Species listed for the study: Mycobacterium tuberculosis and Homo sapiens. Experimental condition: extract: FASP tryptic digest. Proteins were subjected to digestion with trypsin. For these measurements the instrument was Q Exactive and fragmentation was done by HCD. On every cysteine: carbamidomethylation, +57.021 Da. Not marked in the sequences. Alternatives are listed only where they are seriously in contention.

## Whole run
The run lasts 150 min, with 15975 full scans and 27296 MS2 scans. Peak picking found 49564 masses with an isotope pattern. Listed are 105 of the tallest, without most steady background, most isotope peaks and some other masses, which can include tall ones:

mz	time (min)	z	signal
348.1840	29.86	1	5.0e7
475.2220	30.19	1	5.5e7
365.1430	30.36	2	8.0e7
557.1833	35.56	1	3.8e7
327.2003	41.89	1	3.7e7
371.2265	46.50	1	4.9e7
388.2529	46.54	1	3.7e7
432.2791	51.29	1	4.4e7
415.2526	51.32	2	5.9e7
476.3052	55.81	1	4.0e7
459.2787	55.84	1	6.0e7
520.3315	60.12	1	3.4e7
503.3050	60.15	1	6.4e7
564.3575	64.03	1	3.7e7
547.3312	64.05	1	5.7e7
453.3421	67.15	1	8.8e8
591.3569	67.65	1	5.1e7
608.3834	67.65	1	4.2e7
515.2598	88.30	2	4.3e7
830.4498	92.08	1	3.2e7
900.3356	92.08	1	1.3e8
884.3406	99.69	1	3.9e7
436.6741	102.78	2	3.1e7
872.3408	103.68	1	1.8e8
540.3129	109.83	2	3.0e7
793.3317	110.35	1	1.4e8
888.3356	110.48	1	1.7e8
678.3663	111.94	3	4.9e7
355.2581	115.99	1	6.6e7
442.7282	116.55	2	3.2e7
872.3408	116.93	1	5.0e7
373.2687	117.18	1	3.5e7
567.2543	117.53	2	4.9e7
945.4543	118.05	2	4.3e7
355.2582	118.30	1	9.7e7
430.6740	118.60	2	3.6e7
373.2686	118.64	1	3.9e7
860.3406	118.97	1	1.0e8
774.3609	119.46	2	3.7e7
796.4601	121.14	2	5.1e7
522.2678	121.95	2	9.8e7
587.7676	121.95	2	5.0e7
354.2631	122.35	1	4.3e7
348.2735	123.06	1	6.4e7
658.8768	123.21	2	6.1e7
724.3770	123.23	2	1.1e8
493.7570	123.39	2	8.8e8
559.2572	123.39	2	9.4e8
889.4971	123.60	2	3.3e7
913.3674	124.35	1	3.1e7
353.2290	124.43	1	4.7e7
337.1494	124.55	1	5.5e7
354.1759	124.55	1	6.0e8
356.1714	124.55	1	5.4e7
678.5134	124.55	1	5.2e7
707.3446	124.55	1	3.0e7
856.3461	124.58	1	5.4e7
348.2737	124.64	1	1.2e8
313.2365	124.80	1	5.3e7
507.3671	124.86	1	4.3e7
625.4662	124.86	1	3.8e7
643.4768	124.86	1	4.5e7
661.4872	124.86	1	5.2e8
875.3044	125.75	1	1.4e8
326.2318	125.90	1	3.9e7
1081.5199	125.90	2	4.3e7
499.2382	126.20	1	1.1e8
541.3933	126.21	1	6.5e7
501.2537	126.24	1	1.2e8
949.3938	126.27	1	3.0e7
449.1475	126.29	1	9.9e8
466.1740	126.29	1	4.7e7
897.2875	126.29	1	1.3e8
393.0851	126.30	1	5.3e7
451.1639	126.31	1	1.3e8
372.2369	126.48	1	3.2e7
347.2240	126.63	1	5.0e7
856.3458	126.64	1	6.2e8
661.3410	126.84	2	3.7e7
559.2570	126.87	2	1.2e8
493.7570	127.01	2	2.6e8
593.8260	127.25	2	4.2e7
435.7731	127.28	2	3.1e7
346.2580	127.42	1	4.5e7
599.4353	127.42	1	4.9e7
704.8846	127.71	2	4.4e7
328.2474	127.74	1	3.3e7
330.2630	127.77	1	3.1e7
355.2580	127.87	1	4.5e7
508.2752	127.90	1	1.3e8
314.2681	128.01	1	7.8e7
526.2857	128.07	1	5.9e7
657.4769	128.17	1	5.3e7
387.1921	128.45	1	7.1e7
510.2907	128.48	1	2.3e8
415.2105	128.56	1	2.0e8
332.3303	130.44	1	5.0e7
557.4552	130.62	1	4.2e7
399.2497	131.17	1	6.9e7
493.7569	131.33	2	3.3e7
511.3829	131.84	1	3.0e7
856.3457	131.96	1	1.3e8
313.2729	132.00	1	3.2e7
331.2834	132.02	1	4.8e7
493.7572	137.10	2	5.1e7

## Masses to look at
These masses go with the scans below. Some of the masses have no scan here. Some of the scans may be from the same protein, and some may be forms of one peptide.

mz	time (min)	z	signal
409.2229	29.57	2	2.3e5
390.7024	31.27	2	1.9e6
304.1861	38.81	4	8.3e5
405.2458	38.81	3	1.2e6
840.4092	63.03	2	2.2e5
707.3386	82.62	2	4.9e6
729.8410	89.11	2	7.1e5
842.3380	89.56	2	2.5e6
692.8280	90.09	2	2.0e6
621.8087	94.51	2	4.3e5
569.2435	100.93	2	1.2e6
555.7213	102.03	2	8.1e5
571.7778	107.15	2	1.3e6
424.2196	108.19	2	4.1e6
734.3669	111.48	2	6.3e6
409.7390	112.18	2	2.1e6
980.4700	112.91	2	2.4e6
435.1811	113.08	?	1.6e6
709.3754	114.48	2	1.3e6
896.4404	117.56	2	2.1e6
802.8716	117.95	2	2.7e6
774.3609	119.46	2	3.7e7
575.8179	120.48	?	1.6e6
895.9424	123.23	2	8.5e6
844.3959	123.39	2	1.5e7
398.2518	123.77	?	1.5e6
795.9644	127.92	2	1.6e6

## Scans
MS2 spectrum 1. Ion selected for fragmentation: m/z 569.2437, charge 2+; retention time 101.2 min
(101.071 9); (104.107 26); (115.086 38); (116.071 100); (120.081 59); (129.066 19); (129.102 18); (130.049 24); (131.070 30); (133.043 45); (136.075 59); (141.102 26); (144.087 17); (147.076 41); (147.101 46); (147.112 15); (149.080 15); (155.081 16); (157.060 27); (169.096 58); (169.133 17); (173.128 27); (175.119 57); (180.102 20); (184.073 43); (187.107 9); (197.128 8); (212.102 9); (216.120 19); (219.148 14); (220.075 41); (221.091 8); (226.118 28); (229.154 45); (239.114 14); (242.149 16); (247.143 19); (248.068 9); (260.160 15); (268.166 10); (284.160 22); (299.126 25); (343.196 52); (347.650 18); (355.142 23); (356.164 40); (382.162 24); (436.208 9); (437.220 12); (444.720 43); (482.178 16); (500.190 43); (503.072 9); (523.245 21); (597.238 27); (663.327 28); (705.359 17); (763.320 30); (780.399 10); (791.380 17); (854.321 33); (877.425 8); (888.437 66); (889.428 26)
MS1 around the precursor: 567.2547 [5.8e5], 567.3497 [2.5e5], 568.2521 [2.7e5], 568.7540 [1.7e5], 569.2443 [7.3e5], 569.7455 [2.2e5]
ID: THTCPPCPAP
Confidence: 0.99
Protein: Immunoglobulin gamma-1 heavy chain (P0DOX5) (or a close relative)
Interpreted peaks: y1 at 116.071, C(cam) immonium at 133.043, y2-H2O at 169.096, y2 at 187.107, b2 at 239.114, y3 at 284.160, b5++ at 299.126, b6++ at 347.650, b4-H2O at 482.178, b4 at 500.190, b5 at 597.238, b7 at 854.321

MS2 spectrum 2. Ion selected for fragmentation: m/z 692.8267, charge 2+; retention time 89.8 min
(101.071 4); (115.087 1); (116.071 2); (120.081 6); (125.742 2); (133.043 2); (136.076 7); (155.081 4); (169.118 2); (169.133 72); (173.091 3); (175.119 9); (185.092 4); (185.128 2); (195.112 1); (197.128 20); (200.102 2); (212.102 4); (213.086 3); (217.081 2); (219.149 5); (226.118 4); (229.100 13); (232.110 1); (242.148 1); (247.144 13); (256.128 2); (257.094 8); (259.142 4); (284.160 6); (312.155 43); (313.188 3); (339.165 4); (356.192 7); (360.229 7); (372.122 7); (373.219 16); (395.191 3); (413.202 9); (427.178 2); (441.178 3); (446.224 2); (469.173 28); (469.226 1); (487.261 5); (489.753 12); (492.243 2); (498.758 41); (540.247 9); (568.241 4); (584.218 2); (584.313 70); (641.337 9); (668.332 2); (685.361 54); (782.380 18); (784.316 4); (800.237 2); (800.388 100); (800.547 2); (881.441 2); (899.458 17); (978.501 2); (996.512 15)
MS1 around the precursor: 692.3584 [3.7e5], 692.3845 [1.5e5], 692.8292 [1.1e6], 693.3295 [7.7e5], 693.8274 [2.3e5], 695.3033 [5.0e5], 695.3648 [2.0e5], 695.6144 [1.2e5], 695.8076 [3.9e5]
ID: CLDPVDTPNPTR
Confidence: 0.99
Protein: Antileukoproteinase (SLPI, P03973)
Interpreted peaks: a1 at 133.043, internal PV-CO at 169.133, y1 at 175.119, internal DP-CO at 185.092, internal PV at 197.128, internal PN at 212.102, internal DP at 213.086, internal DT at 217.081, y2-NH3 at 259.142, internal DPV at 312.155, y3-NH3 at 356.192, y3 at 373.219, internal PVDT at 413.202, y4 at 487.261, y9-H2O++ at 489.753, y9++ at 498.758, y5 at 584.313, y6-NH3 at 668.332, y6 at 685.361, y7-H2O at 782.380, y7 at 800.388, y8-H2O at 881.441, y8 at 899.458, y9-H2O at 978.501, y9 at 996.512

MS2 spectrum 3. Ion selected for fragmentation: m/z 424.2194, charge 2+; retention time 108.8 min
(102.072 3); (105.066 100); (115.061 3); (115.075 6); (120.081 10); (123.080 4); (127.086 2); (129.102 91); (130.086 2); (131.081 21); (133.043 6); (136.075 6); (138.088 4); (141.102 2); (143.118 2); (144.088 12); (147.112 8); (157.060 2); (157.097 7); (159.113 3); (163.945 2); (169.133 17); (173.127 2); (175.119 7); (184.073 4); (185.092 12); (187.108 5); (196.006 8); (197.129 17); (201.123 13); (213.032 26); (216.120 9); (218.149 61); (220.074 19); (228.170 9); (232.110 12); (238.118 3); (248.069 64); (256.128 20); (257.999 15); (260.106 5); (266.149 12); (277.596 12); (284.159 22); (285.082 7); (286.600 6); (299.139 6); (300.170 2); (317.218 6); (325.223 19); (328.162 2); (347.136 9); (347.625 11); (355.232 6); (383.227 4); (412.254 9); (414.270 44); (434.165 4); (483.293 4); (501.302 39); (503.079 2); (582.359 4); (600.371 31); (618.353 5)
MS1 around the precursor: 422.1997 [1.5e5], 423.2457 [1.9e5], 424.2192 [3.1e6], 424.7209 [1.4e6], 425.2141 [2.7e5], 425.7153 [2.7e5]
ID: SCVSPVKA
Confidence: 0.99
Protein: Antileukoproteinase (SLPI, P03973)
Interpreted peaks: C(cam) immonium at 133.043, y2-NH3 at 201.123, y2 at 218.149, a2 at 220.074, b2 at 248.069, internal VSP-H2O at 266.149, internal VSP at 284.159, y3 at 317.218, internal PVK at 325.223, b3 at 347.136, internal VSPV at 383.227, internal SPVK at 412.254, y4 at 414.270, b4 at 434.165, y5-H2O at 483.293, y5 at 501.302, y6-H2O at 582.359, y6 at 600.371

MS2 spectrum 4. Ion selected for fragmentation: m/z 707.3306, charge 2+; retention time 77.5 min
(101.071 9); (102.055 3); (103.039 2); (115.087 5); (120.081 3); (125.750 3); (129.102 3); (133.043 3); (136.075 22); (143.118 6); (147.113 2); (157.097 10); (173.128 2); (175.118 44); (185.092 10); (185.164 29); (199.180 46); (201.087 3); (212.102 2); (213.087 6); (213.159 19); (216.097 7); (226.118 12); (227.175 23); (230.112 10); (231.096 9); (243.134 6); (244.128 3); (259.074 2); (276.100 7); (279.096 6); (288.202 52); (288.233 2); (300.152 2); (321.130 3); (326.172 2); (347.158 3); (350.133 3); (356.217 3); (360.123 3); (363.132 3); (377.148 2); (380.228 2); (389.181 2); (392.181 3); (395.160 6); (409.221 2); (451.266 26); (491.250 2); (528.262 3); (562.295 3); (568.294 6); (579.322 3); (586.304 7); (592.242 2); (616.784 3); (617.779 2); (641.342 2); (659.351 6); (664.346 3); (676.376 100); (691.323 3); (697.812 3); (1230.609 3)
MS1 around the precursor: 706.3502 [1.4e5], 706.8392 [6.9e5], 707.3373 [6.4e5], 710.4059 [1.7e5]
ID: VLYDAELSQM[Oxidation]QT
Confidence: 0.80
Protein: Keratin, type II cytoskeletal 4 (KRT4, P19013) (or a close relative), a common contaminant, if the peptide is right
Interpreted peaks: Q immonium at 101.071, y1-H2O at 102.055, Y immonium at 136.075, a2 at 185.164, b2 at 213.159, y2-H2O at 230.112, y2-NH3 at 231.096, y3-H2O at 377.148, y3 at 395.160, b4 at 491.250, b5 at 562.295, y5-H2O at 592.242, b6 at 691.323, b11-CH4SO at 1230.609

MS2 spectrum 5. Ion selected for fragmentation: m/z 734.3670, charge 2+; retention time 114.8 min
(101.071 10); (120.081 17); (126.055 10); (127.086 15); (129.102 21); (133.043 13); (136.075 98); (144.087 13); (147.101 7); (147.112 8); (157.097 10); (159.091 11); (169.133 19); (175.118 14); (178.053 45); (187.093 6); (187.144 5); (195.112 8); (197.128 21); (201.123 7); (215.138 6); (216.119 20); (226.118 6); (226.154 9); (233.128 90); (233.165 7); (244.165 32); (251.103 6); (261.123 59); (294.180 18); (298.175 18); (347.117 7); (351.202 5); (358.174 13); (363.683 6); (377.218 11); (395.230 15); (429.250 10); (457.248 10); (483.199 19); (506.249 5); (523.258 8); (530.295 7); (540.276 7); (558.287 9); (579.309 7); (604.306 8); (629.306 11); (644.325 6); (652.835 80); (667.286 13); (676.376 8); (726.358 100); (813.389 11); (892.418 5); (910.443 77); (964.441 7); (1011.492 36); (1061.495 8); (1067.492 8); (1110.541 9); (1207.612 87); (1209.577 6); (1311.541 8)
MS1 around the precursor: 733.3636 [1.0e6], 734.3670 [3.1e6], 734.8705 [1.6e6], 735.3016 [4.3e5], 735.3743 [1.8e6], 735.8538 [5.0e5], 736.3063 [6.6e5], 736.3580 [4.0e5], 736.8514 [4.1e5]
ID: YPPVTPSPPCQPK
Confidence: 0.99
Protein: Small proline-rich protein 2D (SPRR2D, P22532) (or a close relative)
Interpreted peaks: Q immonium at 101.071, y1-H2O at 129.102, C(cam) immonium at 133.043, Y immonium at 136.075, y1 at 147.112, internal PV-CO at 169.133, internal PP at 195.112, internal PV at 197.128, internal VT at 201.123, internal QP at 226.118, y2-H2O at 226.154, a2 at 233.128, y2 at 244.165, b2 at 261.123, internal PPV at 294.180, internal PVT at 298.175, b3 at 358.174, y6++ at 363.683, internal PPVT at 395.230, a4 at 429.250, b4 at 457.248, internal PPCQ at 483.199, y9++ at 506.249, a5 at 530.295, b5-H2O at 540.276, b5 at 558.287, internal PPVTPS at 579.309, y11++ at 604.306, y5 at 629.306, y12-NH3++ at 644.325, y12++ at 652.835, internal PSPPCQ at 667.286, y6 at 726.358, y7 at 813.389, y8 at 910.443, y9 at 1011.492, y11 at 1207.612

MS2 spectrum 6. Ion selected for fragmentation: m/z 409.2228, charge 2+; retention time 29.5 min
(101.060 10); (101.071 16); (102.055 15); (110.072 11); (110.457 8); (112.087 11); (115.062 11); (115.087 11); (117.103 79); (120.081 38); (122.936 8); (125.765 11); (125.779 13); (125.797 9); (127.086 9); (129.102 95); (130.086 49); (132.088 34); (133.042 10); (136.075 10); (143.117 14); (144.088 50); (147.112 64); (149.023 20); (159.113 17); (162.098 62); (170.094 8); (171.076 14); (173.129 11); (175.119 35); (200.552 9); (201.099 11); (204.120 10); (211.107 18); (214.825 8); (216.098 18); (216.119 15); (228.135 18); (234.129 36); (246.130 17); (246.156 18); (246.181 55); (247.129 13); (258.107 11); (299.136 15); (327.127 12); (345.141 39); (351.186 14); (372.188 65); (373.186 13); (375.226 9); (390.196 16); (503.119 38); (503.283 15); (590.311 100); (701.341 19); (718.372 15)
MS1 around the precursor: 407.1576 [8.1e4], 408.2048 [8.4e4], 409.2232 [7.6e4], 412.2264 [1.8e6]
ID: VQSGAEVK
Confidence: 0.99
Protein: Immunoglobulin heavy variable 1-69D (IGHV1-69D, A0A0B4J2H0) (or a close relative)
Interpreted peaks: Q immonium at 101.071, E immonium at 102.055, y1-H2O at 129.102, y1-NH3 at 130.086, y1 at 147.112, b2-NH3 at 211.107, internal SGA at 216.098, b2 at 228.135, y2 at 246.181, internal GAE at 258.107, internal SGAE at 345.141, b4 at 372.188, y3 at 375.226, y5 at 503.283, y6 at 590.311, y7-NH3 at 701.341, y7 at 718.372

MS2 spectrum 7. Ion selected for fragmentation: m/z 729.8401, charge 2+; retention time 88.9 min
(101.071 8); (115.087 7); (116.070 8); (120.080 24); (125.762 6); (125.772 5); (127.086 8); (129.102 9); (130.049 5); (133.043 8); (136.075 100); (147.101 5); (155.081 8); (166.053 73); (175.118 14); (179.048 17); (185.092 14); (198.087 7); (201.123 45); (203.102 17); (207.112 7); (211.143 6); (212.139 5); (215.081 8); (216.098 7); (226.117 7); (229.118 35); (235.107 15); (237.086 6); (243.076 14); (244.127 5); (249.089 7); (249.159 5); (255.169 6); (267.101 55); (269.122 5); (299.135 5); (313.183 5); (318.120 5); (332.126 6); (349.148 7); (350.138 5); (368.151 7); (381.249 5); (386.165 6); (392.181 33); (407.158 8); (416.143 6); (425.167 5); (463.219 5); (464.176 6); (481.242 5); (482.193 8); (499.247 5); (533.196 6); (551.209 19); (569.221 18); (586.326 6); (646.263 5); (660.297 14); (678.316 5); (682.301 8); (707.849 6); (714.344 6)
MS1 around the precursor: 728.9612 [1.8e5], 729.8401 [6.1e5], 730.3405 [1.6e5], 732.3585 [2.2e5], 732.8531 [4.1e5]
ID: DLYANTVLSGGTTM[Oxidation]
Confidence: 0.99
Protein: Actin, cytoplasmic 2 (ACTG1, P63261) (or a close relative)
Interpreted peaks: Y immonium at 136.075, y1 at 166.053, internal NT-H2O at 198.087, a2 at 201.123, y2-CH4SO at 203.102, internal YA-CO at 207.112, internal NT at 216.098, b2 at 229.118, internal YA at 235.107, y2-H2O at 249.089, y2 at 267.101, internal YAN at 349.148, y3-H2O at 350.138, y3 at 368.151, b3 at 392.181, y4-H2O at 407.158, y4 at 425.167, b4 at 463.219, y5-H2O at 464.176, y5 at 482.193, y6-H2O at 551.209, y6 at 569.221, b6-H2O at 660.297, b6 at 678.316, y7 at 682.301

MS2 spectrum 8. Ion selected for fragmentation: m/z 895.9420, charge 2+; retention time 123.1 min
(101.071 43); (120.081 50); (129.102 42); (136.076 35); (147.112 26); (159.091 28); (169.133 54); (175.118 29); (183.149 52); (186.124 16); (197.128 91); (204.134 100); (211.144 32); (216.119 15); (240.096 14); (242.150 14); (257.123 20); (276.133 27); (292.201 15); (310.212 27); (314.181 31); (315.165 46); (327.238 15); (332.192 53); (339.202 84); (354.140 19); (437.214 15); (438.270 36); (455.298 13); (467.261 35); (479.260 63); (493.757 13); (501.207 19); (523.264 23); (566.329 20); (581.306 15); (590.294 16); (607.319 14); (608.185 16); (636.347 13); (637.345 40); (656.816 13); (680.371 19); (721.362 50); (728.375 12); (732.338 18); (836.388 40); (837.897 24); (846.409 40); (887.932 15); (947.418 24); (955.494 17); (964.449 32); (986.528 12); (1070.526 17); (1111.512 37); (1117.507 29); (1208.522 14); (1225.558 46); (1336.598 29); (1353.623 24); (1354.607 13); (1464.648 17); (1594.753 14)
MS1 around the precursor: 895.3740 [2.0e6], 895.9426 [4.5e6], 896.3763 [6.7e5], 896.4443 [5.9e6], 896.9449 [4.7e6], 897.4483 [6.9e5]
ID: VPLQQNFQDNQFQGK
Confidence: 0.99
Protein: Neutrophil gelatinase-associated lipocalin (LCN2, P80188)
Interpreted peaks: Q immonium at 101.071, F immonium at 120.081, y1-H2O at 129.102, y1 at 147.112, a2 at 169.133, internal PL-CO at 183.149, y2-H2O at 186.124, b2 at 197.128, y2 at 204.134, internal PL at 211.144, internal LQ at 242.150, internal QQ at 257.123, internal FQ at 276.133, b3-H2O at 292.201, b3 at 310.212, y3-H2O at 314.181, y3-NH3 at 315.165, y3 at 332.192, internal PLQ at 339.202, b4 at 438.270, internal PLQQ at 467.261, y4 at 479.260, b5 at 566.329, internal PLQQN at 581.306, y5-NH3 at 590.294, y5 at 607.319, b6 at 680.371, y6 at 721.362, internal PLQQNF at 728.375, y12-H2O++ at 732.338, y7 at 836.388, y14-NH3++ at 837.897, y14++ at 846.409, y8-NH3 at 947.418, b8 at 955.494, y8 at 964.449, b9 at 1070.526, y9 at 1111.512, y10-NH3 at 1208.522, y10 at 1225.558, y11-NH3 at 1336.598, y11 at 1353.623, y12-NH3 at 1464.648, y13 at 1594.753

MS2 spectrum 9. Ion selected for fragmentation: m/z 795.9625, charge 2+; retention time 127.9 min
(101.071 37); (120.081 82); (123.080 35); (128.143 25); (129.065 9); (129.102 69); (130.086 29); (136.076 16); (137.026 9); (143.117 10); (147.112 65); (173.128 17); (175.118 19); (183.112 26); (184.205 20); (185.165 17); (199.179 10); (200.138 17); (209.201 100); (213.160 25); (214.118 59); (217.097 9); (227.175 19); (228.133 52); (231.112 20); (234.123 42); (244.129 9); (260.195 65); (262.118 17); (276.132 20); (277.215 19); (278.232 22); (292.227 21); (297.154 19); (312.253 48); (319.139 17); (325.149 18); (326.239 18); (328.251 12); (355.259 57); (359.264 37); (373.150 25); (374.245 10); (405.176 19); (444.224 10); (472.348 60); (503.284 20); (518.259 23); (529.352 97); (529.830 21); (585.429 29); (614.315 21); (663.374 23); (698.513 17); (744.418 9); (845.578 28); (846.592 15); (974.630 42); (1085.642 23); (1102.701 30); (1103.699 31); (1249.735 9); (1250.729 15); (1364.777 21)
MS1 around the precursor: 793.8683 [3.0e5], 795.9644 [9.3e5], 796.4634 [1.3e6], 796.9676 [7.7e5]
ID: GAVNFQEFLILVIK
Confidence: 0.99
Protein: Protein S100-A8 (S100A8, P05109)
Interpreted peaks: a2 at 101.071, F immonium at 120.081, b2 at 129.065, y1-H2O at 129.102, y1-NH3 at 130.086, y1 at 147.112, a3 at 200.138, b3 at 228.133, y2 at 260.195, b4-NH3 at 325.149, y3 at 359.264, internal FLI at 374.245, internal FQE at 405.176, y4 at 472.348, internal EFLI at 503.284, internal QEFL at 518.259, y5 at 585.429, y6 at 698.513, y7 at 845.578, y8 at 974.630, y9-NH3 at 1085.642, y10 at 1249.735

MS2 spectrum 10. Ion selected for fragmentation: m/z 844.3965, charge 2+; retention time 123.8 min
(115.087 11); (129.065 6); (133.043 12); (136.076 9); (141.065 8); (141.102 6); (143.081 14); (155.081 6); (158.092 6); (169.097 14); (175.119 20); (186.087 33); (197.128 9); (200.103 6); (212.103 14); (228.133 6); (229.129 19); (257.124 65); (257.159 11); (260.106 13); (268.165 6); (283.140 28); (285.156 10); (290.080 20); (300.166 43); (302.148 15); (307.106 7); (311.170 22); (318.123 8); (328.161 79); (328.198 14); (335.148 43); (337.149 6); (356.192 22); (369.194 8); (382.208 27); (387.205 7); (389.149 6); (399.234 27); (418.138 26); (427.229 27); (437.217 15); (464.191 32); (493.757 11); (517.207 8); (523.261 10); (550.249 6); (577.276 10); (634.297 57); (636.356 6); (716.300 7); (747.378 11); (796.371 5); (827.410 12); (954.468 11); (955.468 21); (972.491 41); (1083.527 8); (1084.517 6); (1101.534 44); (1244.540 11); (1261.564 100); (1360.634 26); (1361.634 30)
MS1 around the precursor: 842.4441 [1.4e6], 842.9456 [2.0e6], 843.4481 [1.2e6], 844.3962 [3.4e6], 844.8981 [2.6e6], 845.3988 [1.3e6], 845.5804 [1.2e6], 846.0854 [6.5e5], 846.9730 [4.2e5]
ID: AAGGAVCEQPLGLECR
Confidence: 0.99
Protein: Mucin-5B (MUC5B, Q9HC84)
Interpreted peaks: a2 at 115.087, internal AG at 129.065, C(cam) immonium at 133.043, b2 at 143.081, y1-NH3 at 158.092, y1 at 175.119, internal AGG at 186.087, b3 at 200.103, internal GAV at 228.133, a4 at 229.129, b4 at 257.124, internal VC at 260.106, internal PLG at 268.165, internal GGAV at 285.156, internal CE at 290.080, a5 at 300.166, y2-NH3 at 318.123, b5 at 328.161, y2 at 335.148, internal VCE at 389.149, a6 at 399.234, internal CEQ at 418.138, b6 at 427.229, y3 at 464.191, internal VCEQ at 517.207, y4 at 577.276, y5 at 634.297, b8 at 716.300, y6 at 747.378, y7-NH3 at 827.410, y8-NH3 at 955.468, y8 at 972.491, y9-H2O at 1083.527, y9-NH3 at 1084.517, y9 at 1101.534, y10-NH3 at 1244.540, y10 at 1261.564, y11 at 1360.634, y11 isotope at 1361.634

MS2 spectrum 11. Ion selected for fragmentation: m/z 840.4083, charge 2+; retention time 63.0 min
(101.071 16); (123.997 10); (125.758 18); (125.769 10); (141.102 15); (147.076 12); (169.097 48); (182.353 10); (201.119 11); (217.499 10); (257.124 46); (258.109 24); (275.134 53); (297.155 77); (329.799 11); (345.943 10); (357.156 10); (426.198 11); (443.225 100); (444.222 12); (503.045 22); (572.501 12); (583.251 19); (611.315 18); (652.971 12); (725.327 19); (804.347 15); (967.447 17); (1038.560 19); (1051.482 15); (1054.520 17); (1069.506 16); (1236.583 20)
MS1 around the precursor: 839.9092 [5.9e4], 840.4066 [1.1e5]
ID: not identified

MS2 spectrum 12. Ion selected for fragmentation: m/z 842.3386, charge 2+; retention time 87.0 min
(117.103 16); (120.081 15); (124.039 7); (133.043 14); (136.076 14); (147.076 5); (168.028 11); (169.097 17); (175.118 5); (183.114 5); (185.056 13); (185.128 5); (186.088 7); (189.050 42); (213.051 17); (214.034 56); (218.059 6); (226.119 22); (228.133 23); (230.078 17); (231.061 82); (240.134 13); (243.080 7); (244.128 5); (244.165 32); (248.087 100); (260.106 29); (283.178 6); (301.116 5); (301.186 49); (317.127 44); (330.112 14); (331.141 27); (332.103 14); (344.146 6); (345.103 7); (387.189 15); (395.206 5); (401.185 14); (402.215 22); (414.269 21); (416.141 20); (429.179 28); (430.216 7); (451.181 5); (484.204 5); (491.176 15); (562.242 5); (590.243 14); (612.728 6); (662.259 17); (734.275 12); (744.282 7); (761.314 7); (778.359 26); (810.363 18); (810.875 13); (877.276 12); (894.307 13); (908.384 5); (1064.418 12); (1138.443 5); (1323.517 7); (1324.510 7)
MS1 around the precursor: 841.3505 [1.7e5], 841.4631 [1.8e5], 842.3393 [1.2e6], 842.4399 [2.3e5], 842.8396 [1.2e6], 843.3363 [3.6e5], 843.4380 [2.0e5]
ID: VCGLCGNFDDNAIND
Confidence: 0.99
Protein: Mucin-5B (MUC5B, Q9HC84)
Interpreted peaks: F immonium at 120.081, C(cam) immonium at 133.043, y2-H2O at 230.078, y2-NH3 at 231.061, y2 at 248.087, b2 at 260.106, internal DNA at 301.116, b3 at 317.127, internal CGN at 332.103, y3-NH3 at 344.146, internal DDNA at 416.141, b4 at 430.216, internal CGLC at 491.176, b5 at 590.243, b7-NH3 at 744.282, b7 at 761.314, b8 at 908.384, b10 at 1138.443, b12 at 1323.517, b12 isotope at 1324.510

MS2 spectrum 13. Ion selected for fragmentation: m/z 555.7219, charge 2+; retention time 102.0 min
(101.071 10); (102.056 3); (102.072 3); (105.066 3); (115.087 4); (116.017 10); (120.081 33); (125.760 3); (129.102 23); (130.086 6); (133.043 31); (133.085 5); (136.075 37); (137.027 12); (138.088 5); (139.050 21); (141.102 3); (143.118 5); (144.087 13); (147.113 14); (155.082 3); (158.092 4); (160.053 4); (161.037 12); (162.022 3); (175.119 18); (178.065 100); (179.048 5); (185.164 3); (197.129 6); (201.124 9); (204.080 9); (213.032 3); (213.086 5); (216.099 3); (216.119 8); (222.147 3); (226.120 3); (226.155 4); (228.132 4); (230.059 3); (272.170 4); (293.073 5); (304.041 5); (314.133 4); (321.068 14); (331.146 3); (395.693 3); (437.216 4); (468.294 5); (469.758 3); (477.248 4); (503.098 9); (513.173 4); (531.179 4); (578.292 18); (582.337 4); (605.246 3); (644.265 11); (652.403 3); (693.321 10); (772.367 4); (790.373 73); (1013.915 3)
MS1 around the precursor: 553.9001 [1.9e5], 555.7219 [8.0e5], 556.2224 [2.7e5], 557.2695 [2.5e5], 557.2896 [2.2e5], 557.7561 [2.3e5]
ID: CCPDTCGIK
Confidence: 0.99
Protein: Antileukoproteinase (SLPI, P03973)
Interpreted peaks: y1-H2O at 129.102, y1-NH3 at 130.086, a1 at 133.043, y1 at 147.113, a2 at 293.073, internal PDT at 314.133, b2 at 321.068, y7++ at 395.693, y4 at 477.248, y5 at 578.292, internal PDTCGI at 644.265, y6 at 693.321, y7-H2O at 772.367, y7 at 790.373

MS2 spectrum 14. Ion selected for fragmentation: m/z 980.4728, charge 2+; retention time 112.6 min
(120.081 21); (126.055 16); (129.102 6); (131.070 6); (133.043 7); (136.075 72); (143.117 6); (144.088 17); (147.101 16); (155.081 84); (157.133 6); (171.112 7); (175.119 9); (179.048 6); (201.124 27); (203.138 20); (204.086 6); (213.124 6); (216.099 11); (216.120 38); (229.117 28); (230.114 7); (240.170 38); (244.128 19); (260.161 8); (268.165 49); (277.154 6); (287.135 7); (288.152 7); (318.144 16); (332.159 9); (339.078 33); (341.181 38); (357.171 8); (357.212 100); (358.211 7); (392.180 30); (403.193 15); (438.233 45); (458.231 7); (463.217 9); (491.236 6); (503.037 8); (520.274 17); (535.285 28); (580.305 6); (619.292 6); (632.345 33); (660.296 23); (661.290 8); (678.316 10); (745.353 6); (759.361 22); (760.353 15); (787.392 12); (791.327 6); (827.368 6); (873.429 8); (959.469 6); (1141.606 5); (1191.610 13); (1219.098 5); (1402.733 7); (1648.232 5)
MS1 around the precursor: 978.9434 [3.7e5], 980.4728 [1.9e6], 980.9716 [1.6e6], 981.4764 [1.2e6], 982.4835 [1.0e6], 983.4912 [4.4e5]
Relative to scan 7, the neutral mass is about 501.27 Da heavier. Shared peaks include scan 7's b2, b3, b4 and b6.
ID: DLYANTVLSGGTTM[Oxidation]YPGIA
Confidence: 0.90
Protein: Actin, cytoplasmic 2 (ACTG1, P63261) (or a close relative)
Interpreted peaks: Y immonium at 136.075, a2 at 201.124, y2 at 203.138, internal GGT at 216.099, b2 at 229.117, y3 at 260.161, internal PGI at 268.165, internal ANT at 287.135, internal YPG at 318.144, y4 at 357.212, b3 at 392.180, b4 at 463.217, y5 at 520.274, b6-H2O at 660.296, b6 at 678.316, b7-H2O at 759.361, b7-NH3 at 760.353, b8-NH3 at 873.429

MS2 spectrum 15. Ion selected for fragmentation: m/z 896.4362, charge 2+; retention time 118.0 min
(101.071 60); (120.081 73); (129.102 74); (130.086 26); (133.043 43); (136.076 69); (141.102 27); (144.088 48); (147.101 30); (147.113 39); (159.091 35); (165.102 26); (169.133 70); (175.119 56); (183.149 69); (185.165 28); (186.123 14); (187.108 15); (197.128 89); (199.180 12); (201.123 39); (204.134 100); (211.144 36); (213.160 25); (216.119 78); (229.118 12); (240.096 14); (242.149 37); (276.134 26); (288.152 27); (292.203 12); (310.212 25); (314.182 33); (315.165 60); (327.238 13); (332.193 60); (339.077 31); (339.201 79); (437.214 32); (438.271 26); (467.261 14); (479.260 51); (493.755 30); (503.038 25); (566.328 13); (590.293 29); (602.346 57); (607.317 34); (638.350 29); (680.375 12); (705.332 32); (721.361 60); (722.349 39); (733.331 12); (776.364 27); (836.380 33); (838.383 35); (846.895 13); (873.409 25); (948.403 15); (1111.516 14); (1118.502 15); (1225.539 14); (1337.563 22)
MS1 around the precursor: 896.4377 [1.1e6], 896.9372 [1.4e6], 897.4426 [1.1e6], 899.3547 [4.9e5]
Against scan 8, the neutral mass is about 0.99 Da heavier. Recurring here: that scan's y1, y2, y3, y4, y5, y6, y7 and y9. Moved by the same mass, divided by the ion's charge: scan 8's y14++ to 846.895.
ID: VPLQQN[Deamidated]FQDNQFQGK
Confidence: 0.80
Other possibilities: VPLQQNFQDN[Deamidated]QFQGK (confidence 0.10); VPLQQ[Deamidated]NFQDNQFQGK (confidence 0.05)
Protein: Neutrophil gelatinase-associated lipocalin (LCN2, P80188)
Interpreted peaks (top candidate): Q immonium at 101.071, F immonium at 120.081, y1-H2O at 129.102, y1-NH3 at 130.086, y1 at 147.113, a2 at 169.133, y2-H2O at 186.123, y2-NH3 at 187.108, b2 at 197.128, y2 at 204.134, b3-H2O at 292.203, b3 at 310.212, y3-H2O at 314.182, y3-NH3 at 315.165, y3 at 332.193, internal PLQ at 339.201, b4 at 438.271, internal PLQQ at 467.261, y4 at 479.260, b5 at 566.328, y5-NH3 at 590.293, y5 at 607.317, y6 at 721.361, y7 at 836.380, y14-NH3++ at 838.383, y14++ at 846.895, y9 at 1111.516, y11-NH3 at 1337.563

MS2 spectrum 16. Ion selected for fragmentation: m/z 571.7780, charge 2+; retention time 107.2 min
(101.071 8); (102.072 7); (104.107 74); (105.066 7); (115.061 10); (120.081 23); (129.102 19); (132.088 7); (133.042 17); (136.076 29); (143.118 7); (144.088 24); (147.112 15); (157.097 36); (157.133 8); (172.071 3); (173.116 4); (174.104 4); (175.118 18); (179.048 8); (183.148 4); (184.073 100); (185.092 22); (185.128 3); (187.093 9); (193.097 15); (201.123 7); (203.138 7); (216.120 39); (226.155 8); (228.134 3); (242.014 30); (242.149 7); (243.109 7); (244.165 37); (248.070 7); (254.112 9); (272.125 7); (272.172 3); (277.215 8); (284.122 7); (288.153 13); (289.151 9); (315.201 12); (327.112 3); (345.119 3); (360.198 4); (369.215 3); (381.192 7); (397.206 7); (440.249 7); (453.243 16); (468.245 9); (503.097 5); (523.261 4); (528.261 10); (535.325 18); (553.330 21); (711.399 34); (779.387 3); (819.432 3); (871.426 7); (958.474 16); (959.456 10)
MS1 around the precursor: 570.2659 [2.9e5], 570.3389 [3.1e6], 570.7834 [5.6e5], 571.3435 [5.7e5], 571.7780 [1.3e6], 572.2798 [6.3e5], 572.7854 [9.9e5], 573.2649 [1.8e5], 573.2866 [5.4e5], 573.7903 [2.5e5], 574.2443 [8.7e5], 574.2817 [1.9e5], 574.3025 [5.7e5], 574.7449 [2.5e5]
ID: SPSCPDALAPK
Confidence: 0.99
Protein: Mucin-5B (MUC5B, Q9HC84) (or a close relative)
Interpreted peaks: y1-H2O at 129.102, C(cam) immonium at 133.042, y1 at 147.112, a2 at 157.097, b2 at 185.092, y2-H2O at 226.155, y2 at 244.165, b3-H2O at 254.112, b3 at 272.125, internal PDA at 284.122, y3 at 315.201, internal PDAL at 397.206, internal PDALA at 468.245, y10++ at 528.261, y7 at 711.399, y8 at 871.426, y9 at 958.474

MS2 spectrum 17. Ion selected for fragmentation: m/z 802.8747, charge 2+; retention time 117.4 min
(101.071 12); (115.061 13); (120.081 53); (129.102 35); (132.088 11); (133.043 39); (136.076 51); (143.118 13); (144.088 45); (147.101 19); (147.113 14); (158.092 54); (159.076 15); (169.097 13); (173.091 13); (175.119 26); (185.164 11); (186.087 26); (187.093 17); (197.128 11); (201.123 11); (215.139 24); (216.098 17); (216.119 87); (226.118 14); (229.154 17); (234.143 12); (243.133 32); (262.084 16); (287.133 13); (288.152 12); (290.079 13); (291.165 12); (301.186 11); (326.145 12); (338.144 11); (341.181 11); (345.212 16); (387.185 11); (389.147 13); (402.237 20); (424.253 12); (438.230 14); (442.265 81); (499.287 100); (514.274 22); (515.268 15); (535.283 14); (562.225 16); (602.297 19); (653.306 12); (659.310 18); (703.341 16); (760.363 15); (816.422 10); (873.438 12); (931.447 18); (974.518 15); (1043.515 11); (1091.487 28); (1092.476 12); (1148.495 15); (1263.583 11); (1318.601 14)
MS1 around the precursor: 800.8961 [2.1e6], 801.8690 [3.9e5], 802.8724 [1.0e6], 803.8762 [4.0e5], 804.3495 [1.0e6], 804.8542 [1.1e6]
ID: no confident match

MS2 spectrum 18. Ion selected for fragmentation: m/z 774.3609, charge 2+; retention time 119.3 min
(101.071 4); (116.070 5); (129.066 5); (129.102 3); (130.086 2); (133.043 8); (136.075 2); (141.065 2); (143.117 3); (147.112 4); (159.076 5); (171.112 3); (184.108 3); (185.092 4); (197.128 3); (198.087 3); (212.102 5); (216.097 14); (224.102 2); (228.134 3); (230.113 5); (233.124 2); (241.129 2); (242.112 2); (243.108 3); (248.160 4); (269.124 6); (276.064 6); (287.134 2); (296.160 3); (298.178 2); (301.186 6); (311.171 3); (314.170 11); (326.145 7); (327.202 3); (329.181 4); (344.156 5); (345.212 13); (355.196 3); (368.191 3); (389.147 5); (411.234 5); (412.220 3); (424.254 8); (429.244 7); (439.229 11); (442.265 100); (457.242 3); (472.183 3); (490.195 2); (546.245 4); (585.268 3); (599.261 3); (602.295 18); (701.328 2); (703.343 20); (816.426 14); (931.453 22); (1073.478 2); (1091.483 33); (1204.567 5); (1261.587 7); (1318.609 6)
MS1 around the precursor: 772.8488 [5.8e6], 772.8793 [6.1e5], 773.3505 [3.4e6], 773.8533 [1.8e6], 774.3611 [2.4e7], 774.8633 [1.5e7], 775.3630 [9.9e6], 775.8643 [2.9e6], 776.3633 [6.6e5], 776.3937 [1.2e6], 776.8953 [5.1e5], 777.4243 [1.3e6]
ID: GATGGLCDLTCPPTK
Confidence: 0.99
Protein: Mucin-5B (MUC5B, Q9HC84)
Interpreted peaks: a2 at 101.071, b2 at 129.066, y1-H2O at 129.102, y1-NH3 at 130.086, C(cam) immonium at 133.043, internal TG-H2O at 141.065, internal GL-CO at 143.117, y1 at 147.112, internal TG at 159.076, internal GL at 171.112, internal TGG-H2O at 198.087, b3-H2O at 212.102, internal TGG at 216.097, internal GGL at 228.134, b3 at 230.113, y2 at 248.160, b4-H2O at 269.124, internal CD at 276.064, b4 at 287.134, internal PPT at 296.160, b5-H2O at 326.145, y3-H2O at 327.202, internal TGGL at 329.181, b5 at 344.156, y3 at 345.212, internal LCD at 389.147, y4-H2O at 424.254, a6 at 429.244, b6-H2O at 439.229, y4 at 442.265, b6 at 457.242, internal CDLT at 490.195, y9++ at 546.245, y5-NH3 at 585.268, b7-H2O at 599.261, y5 at 602.295, y13-H2O++ at 701.328, y6 at 703.343, y7 at 816.426, y8 at 931.453, y9-H2O at 1073.478, y9 at 1091.483, y10 at 1204.567, y11 at 1261.587, y12 at 1318.609

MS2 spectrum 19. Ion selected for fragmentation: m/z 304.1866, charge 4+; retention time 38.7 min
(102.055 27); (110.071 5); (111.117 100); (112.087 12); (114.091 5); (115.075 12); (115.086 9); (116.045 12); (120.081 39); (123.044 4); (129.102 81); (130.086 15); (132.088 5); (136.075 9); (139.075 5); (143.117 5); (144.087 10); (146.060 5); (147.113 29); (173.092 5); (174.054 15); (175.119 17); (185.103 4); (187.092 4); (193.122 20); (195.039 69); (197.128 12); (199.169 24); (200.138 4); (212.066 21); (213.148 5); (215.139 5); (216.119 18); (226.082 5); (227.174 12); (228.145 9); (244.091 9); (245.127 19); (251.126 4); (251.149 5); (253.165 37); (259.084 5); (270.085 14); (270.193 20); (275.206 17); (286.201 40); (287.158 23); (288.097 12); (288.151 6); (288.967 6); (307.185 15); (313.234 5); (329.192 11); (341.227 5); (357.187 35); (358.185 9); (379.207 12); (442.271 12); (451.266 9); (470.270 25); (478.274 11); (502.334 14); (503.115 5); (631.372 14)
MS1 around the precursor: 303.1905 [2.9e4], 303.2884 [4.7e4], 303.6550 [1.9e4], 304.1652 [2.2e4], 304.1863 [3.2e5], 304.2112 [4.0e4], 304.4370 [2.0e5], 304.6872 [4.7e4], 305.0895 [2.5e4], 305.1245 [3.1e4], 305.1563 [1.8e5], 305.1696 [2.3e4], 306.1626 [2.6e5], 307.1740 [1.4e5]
ID: LRAEIENIKK
Confidence: 0.99
Protein: Keratin, type II cytoskeletal 4 (KRT4, P19013) (or a close relative), a common contaminant
Interpreted peaks: E immonium at 102.055, R-NH3 immonium at 112.087, y1-H2O at 129.102, y1-NH3 at 130.086, y1 at 147.113, b2-NH3 at 253.165, b2 at 270.193, y2 at 275.206, y5-H2O++ at 307.185, a3 at 313.234, b3 at 341.227, b4 at 470.270, y4 at 502.334, y5 at 631.372

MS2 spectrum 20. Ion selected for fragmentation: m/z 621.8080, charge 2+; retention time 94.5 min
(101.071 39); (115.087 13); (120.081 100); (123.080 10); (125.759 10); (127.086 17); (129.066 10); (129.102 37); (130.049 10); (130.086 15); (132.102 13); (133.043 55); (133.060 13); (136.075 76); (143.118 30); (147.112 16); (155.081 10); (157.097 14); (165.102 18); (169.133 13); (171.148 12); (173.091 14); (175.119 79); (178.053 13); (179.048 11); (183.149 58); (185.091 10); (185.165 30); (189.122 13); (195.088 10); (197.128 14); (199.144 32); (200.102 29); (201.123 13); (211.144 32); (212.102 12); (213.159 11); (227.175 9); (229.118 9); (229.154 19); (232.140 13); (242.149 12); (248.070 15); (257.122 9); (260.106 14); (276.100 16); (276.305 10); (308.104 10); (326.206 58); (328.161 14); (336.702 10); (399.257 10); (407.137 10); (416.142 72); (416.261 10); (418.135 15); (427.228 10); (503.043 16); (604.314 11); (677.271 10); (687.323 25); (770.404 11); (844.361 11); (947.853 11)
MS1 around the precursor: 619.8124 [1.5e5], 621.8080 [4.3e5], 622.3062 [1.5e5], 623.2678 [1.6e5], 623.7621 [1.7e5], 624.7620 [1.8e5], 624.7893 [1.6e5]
Relative to scan 10, the neutral mass is about 445.18 Da lighter. The peaks in common include scan 10's b3, b4, b5 and b6. Moved by the same mass: that scan's y4 to 132.102 (y1 here), y5 to 189.122 (y2 here).
ID: AAGGAVCEQPLGL
Confidence: 0.85
Protein: Mucin-5B (MUC5B, Q9HC84)
Interpreted peaks: Q immonium at 101.071, a2 at 115.087, y1 at 132.102, C(cam) immonium at 133.043, y2 at 189.122, b3 at 200.102, b4 at 257.122, b5 at 328.161, y4 at 399.257, b6 at 427.228, b9 at 844.361

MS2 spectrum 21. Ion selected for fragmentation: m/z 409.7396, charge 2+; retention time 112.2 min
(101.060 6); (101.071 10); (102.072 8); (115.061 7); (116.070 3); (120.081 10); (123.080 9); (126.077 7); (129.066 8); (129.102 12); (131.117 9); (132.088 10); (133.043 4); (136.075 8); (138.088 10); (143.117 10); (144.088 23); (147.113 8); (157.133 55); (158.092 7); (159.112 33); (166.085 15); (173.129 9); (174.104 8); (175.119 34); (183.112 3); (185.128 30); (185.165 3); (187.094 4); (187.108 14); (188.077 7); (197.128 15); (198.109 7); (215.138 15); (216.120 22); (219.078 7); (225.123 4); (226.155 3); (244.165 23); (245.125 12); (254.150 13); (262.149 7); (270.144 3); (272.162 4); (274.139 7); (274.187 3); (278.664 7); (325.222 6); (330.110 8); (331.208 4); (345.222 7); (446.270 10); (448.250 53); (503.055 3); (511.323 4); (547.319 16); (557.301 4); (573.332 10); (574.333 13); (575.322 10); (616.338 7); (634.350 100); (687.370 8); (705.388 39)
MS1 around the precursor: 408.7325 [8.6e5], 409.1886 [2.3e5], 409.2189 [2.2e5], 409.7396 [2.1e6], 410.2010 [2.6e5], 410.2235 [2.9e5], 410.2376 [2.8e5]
ID: LASVSVSR
Confidence: 0.99
Protein: IgGFc-binding protein (FCGBP, Q9Y6R7)
Interpreted peaks: a2 at 157.133, y1-NH3 at 158.092, internal SV-CO at 159.112, y1 at 175.119, b2 at 185.128, internal SV at 187.108, a3 at 244.165, y2-NH3 at 245.125, b3-H2O at 254.150, y2 at 262.149, b3 at 272.162, internal SVS at 274.139, y4 at 448.250, y5 at 547.319, y6-H2O at 616.338, y6 at 634.350, y7 at 705.388

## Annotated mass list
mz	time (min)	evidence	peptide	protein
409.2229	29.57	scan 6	VQSGAEVK	IGHV1-69D (or a close relative)
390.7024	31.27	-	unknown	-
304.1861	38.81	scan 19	LRAEIENIKK	KRT4 (or a close relative), a contaminant
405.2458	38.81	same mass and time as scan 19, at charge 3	LRAEIENIKK	KRT4 (or a close relative), a contaminant
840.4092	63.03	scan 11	unknown	-
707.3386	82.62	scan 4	VLYDAELSQM[Oxidation]QT (uncertain)	KRT4 (or a close relative), a contaminant, if the peptide is right
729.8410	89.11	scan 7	DLYANTVLSGGTTM[Oxidation]	ACTG1 (or a close relative)
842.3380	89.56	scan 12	VCGLCGNFDDNAIND	MUC5B
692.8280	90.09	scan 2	CLDPVDTPNPTR	SLPI
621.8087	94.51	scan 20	AAGGAVCEQPLGL	MUC5B
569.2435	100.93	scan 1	THTCPPCPAP	Immunoglobulin gamma-1 heavy chain (P0DOX5) (or a close relative)
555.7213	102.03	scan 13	CCPDTCGIK	SLPI
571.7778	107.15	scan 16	SPSCPDALAPK	MUC5B (or a close relative)
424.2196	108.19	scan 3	SCVSPVKA	SLPI
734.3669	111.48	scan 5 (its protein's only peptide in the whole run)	YPPVTPSPPCQPK	SPRR2D (or a close relative) (rests on one peptide)
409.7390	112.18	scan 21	LASVSVSR	FCGBP
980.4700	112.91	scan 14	DLYANTVLSGGTTM[Oxidation]YPGIA	ACTG1 (or a close relative)
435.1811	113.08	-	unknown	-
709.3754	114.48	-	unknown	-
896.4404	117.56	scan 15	VPLQQN[Deamidated]FQDNQFQGK (site uncertain)	LCN2
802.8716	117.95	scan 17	unknown	-
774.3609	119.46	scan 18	GATGGLCDLTCPPTK	MUC5B
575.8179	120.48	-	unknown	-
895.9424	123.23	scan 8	VPLQQNFQDNQFQGK	LCN2
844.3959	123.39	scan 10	AAGGAVCEQPLGLECR	MUC5B
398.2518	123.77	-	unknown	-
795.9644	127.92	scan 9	GAVNFQEFLILVIK	S100A8

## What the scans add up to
- Scans 2, 3 and 13: 3 peptides of Antileukoproteinase (SLPI, P03973). These scans cover residues 63-83 and 125-132 of its 132 residues.
- Scans 7 and 14: 2 peptides of Actin, cytoplasmic 2 (ACTG1, P63261). These scans cover residues 292-310 of its 375 residues. Each could also come from a close relative.
- Scans 10, 12, 16, 18 and 20: 5 peptides of Mucin-5B (MUC5B, Q9HC84). These scans cover residues 1022-1036, 1058-1068, 2346-2361 and 5349-5363 of its 5762 residues. 1 of the peptides could also come from a close relative.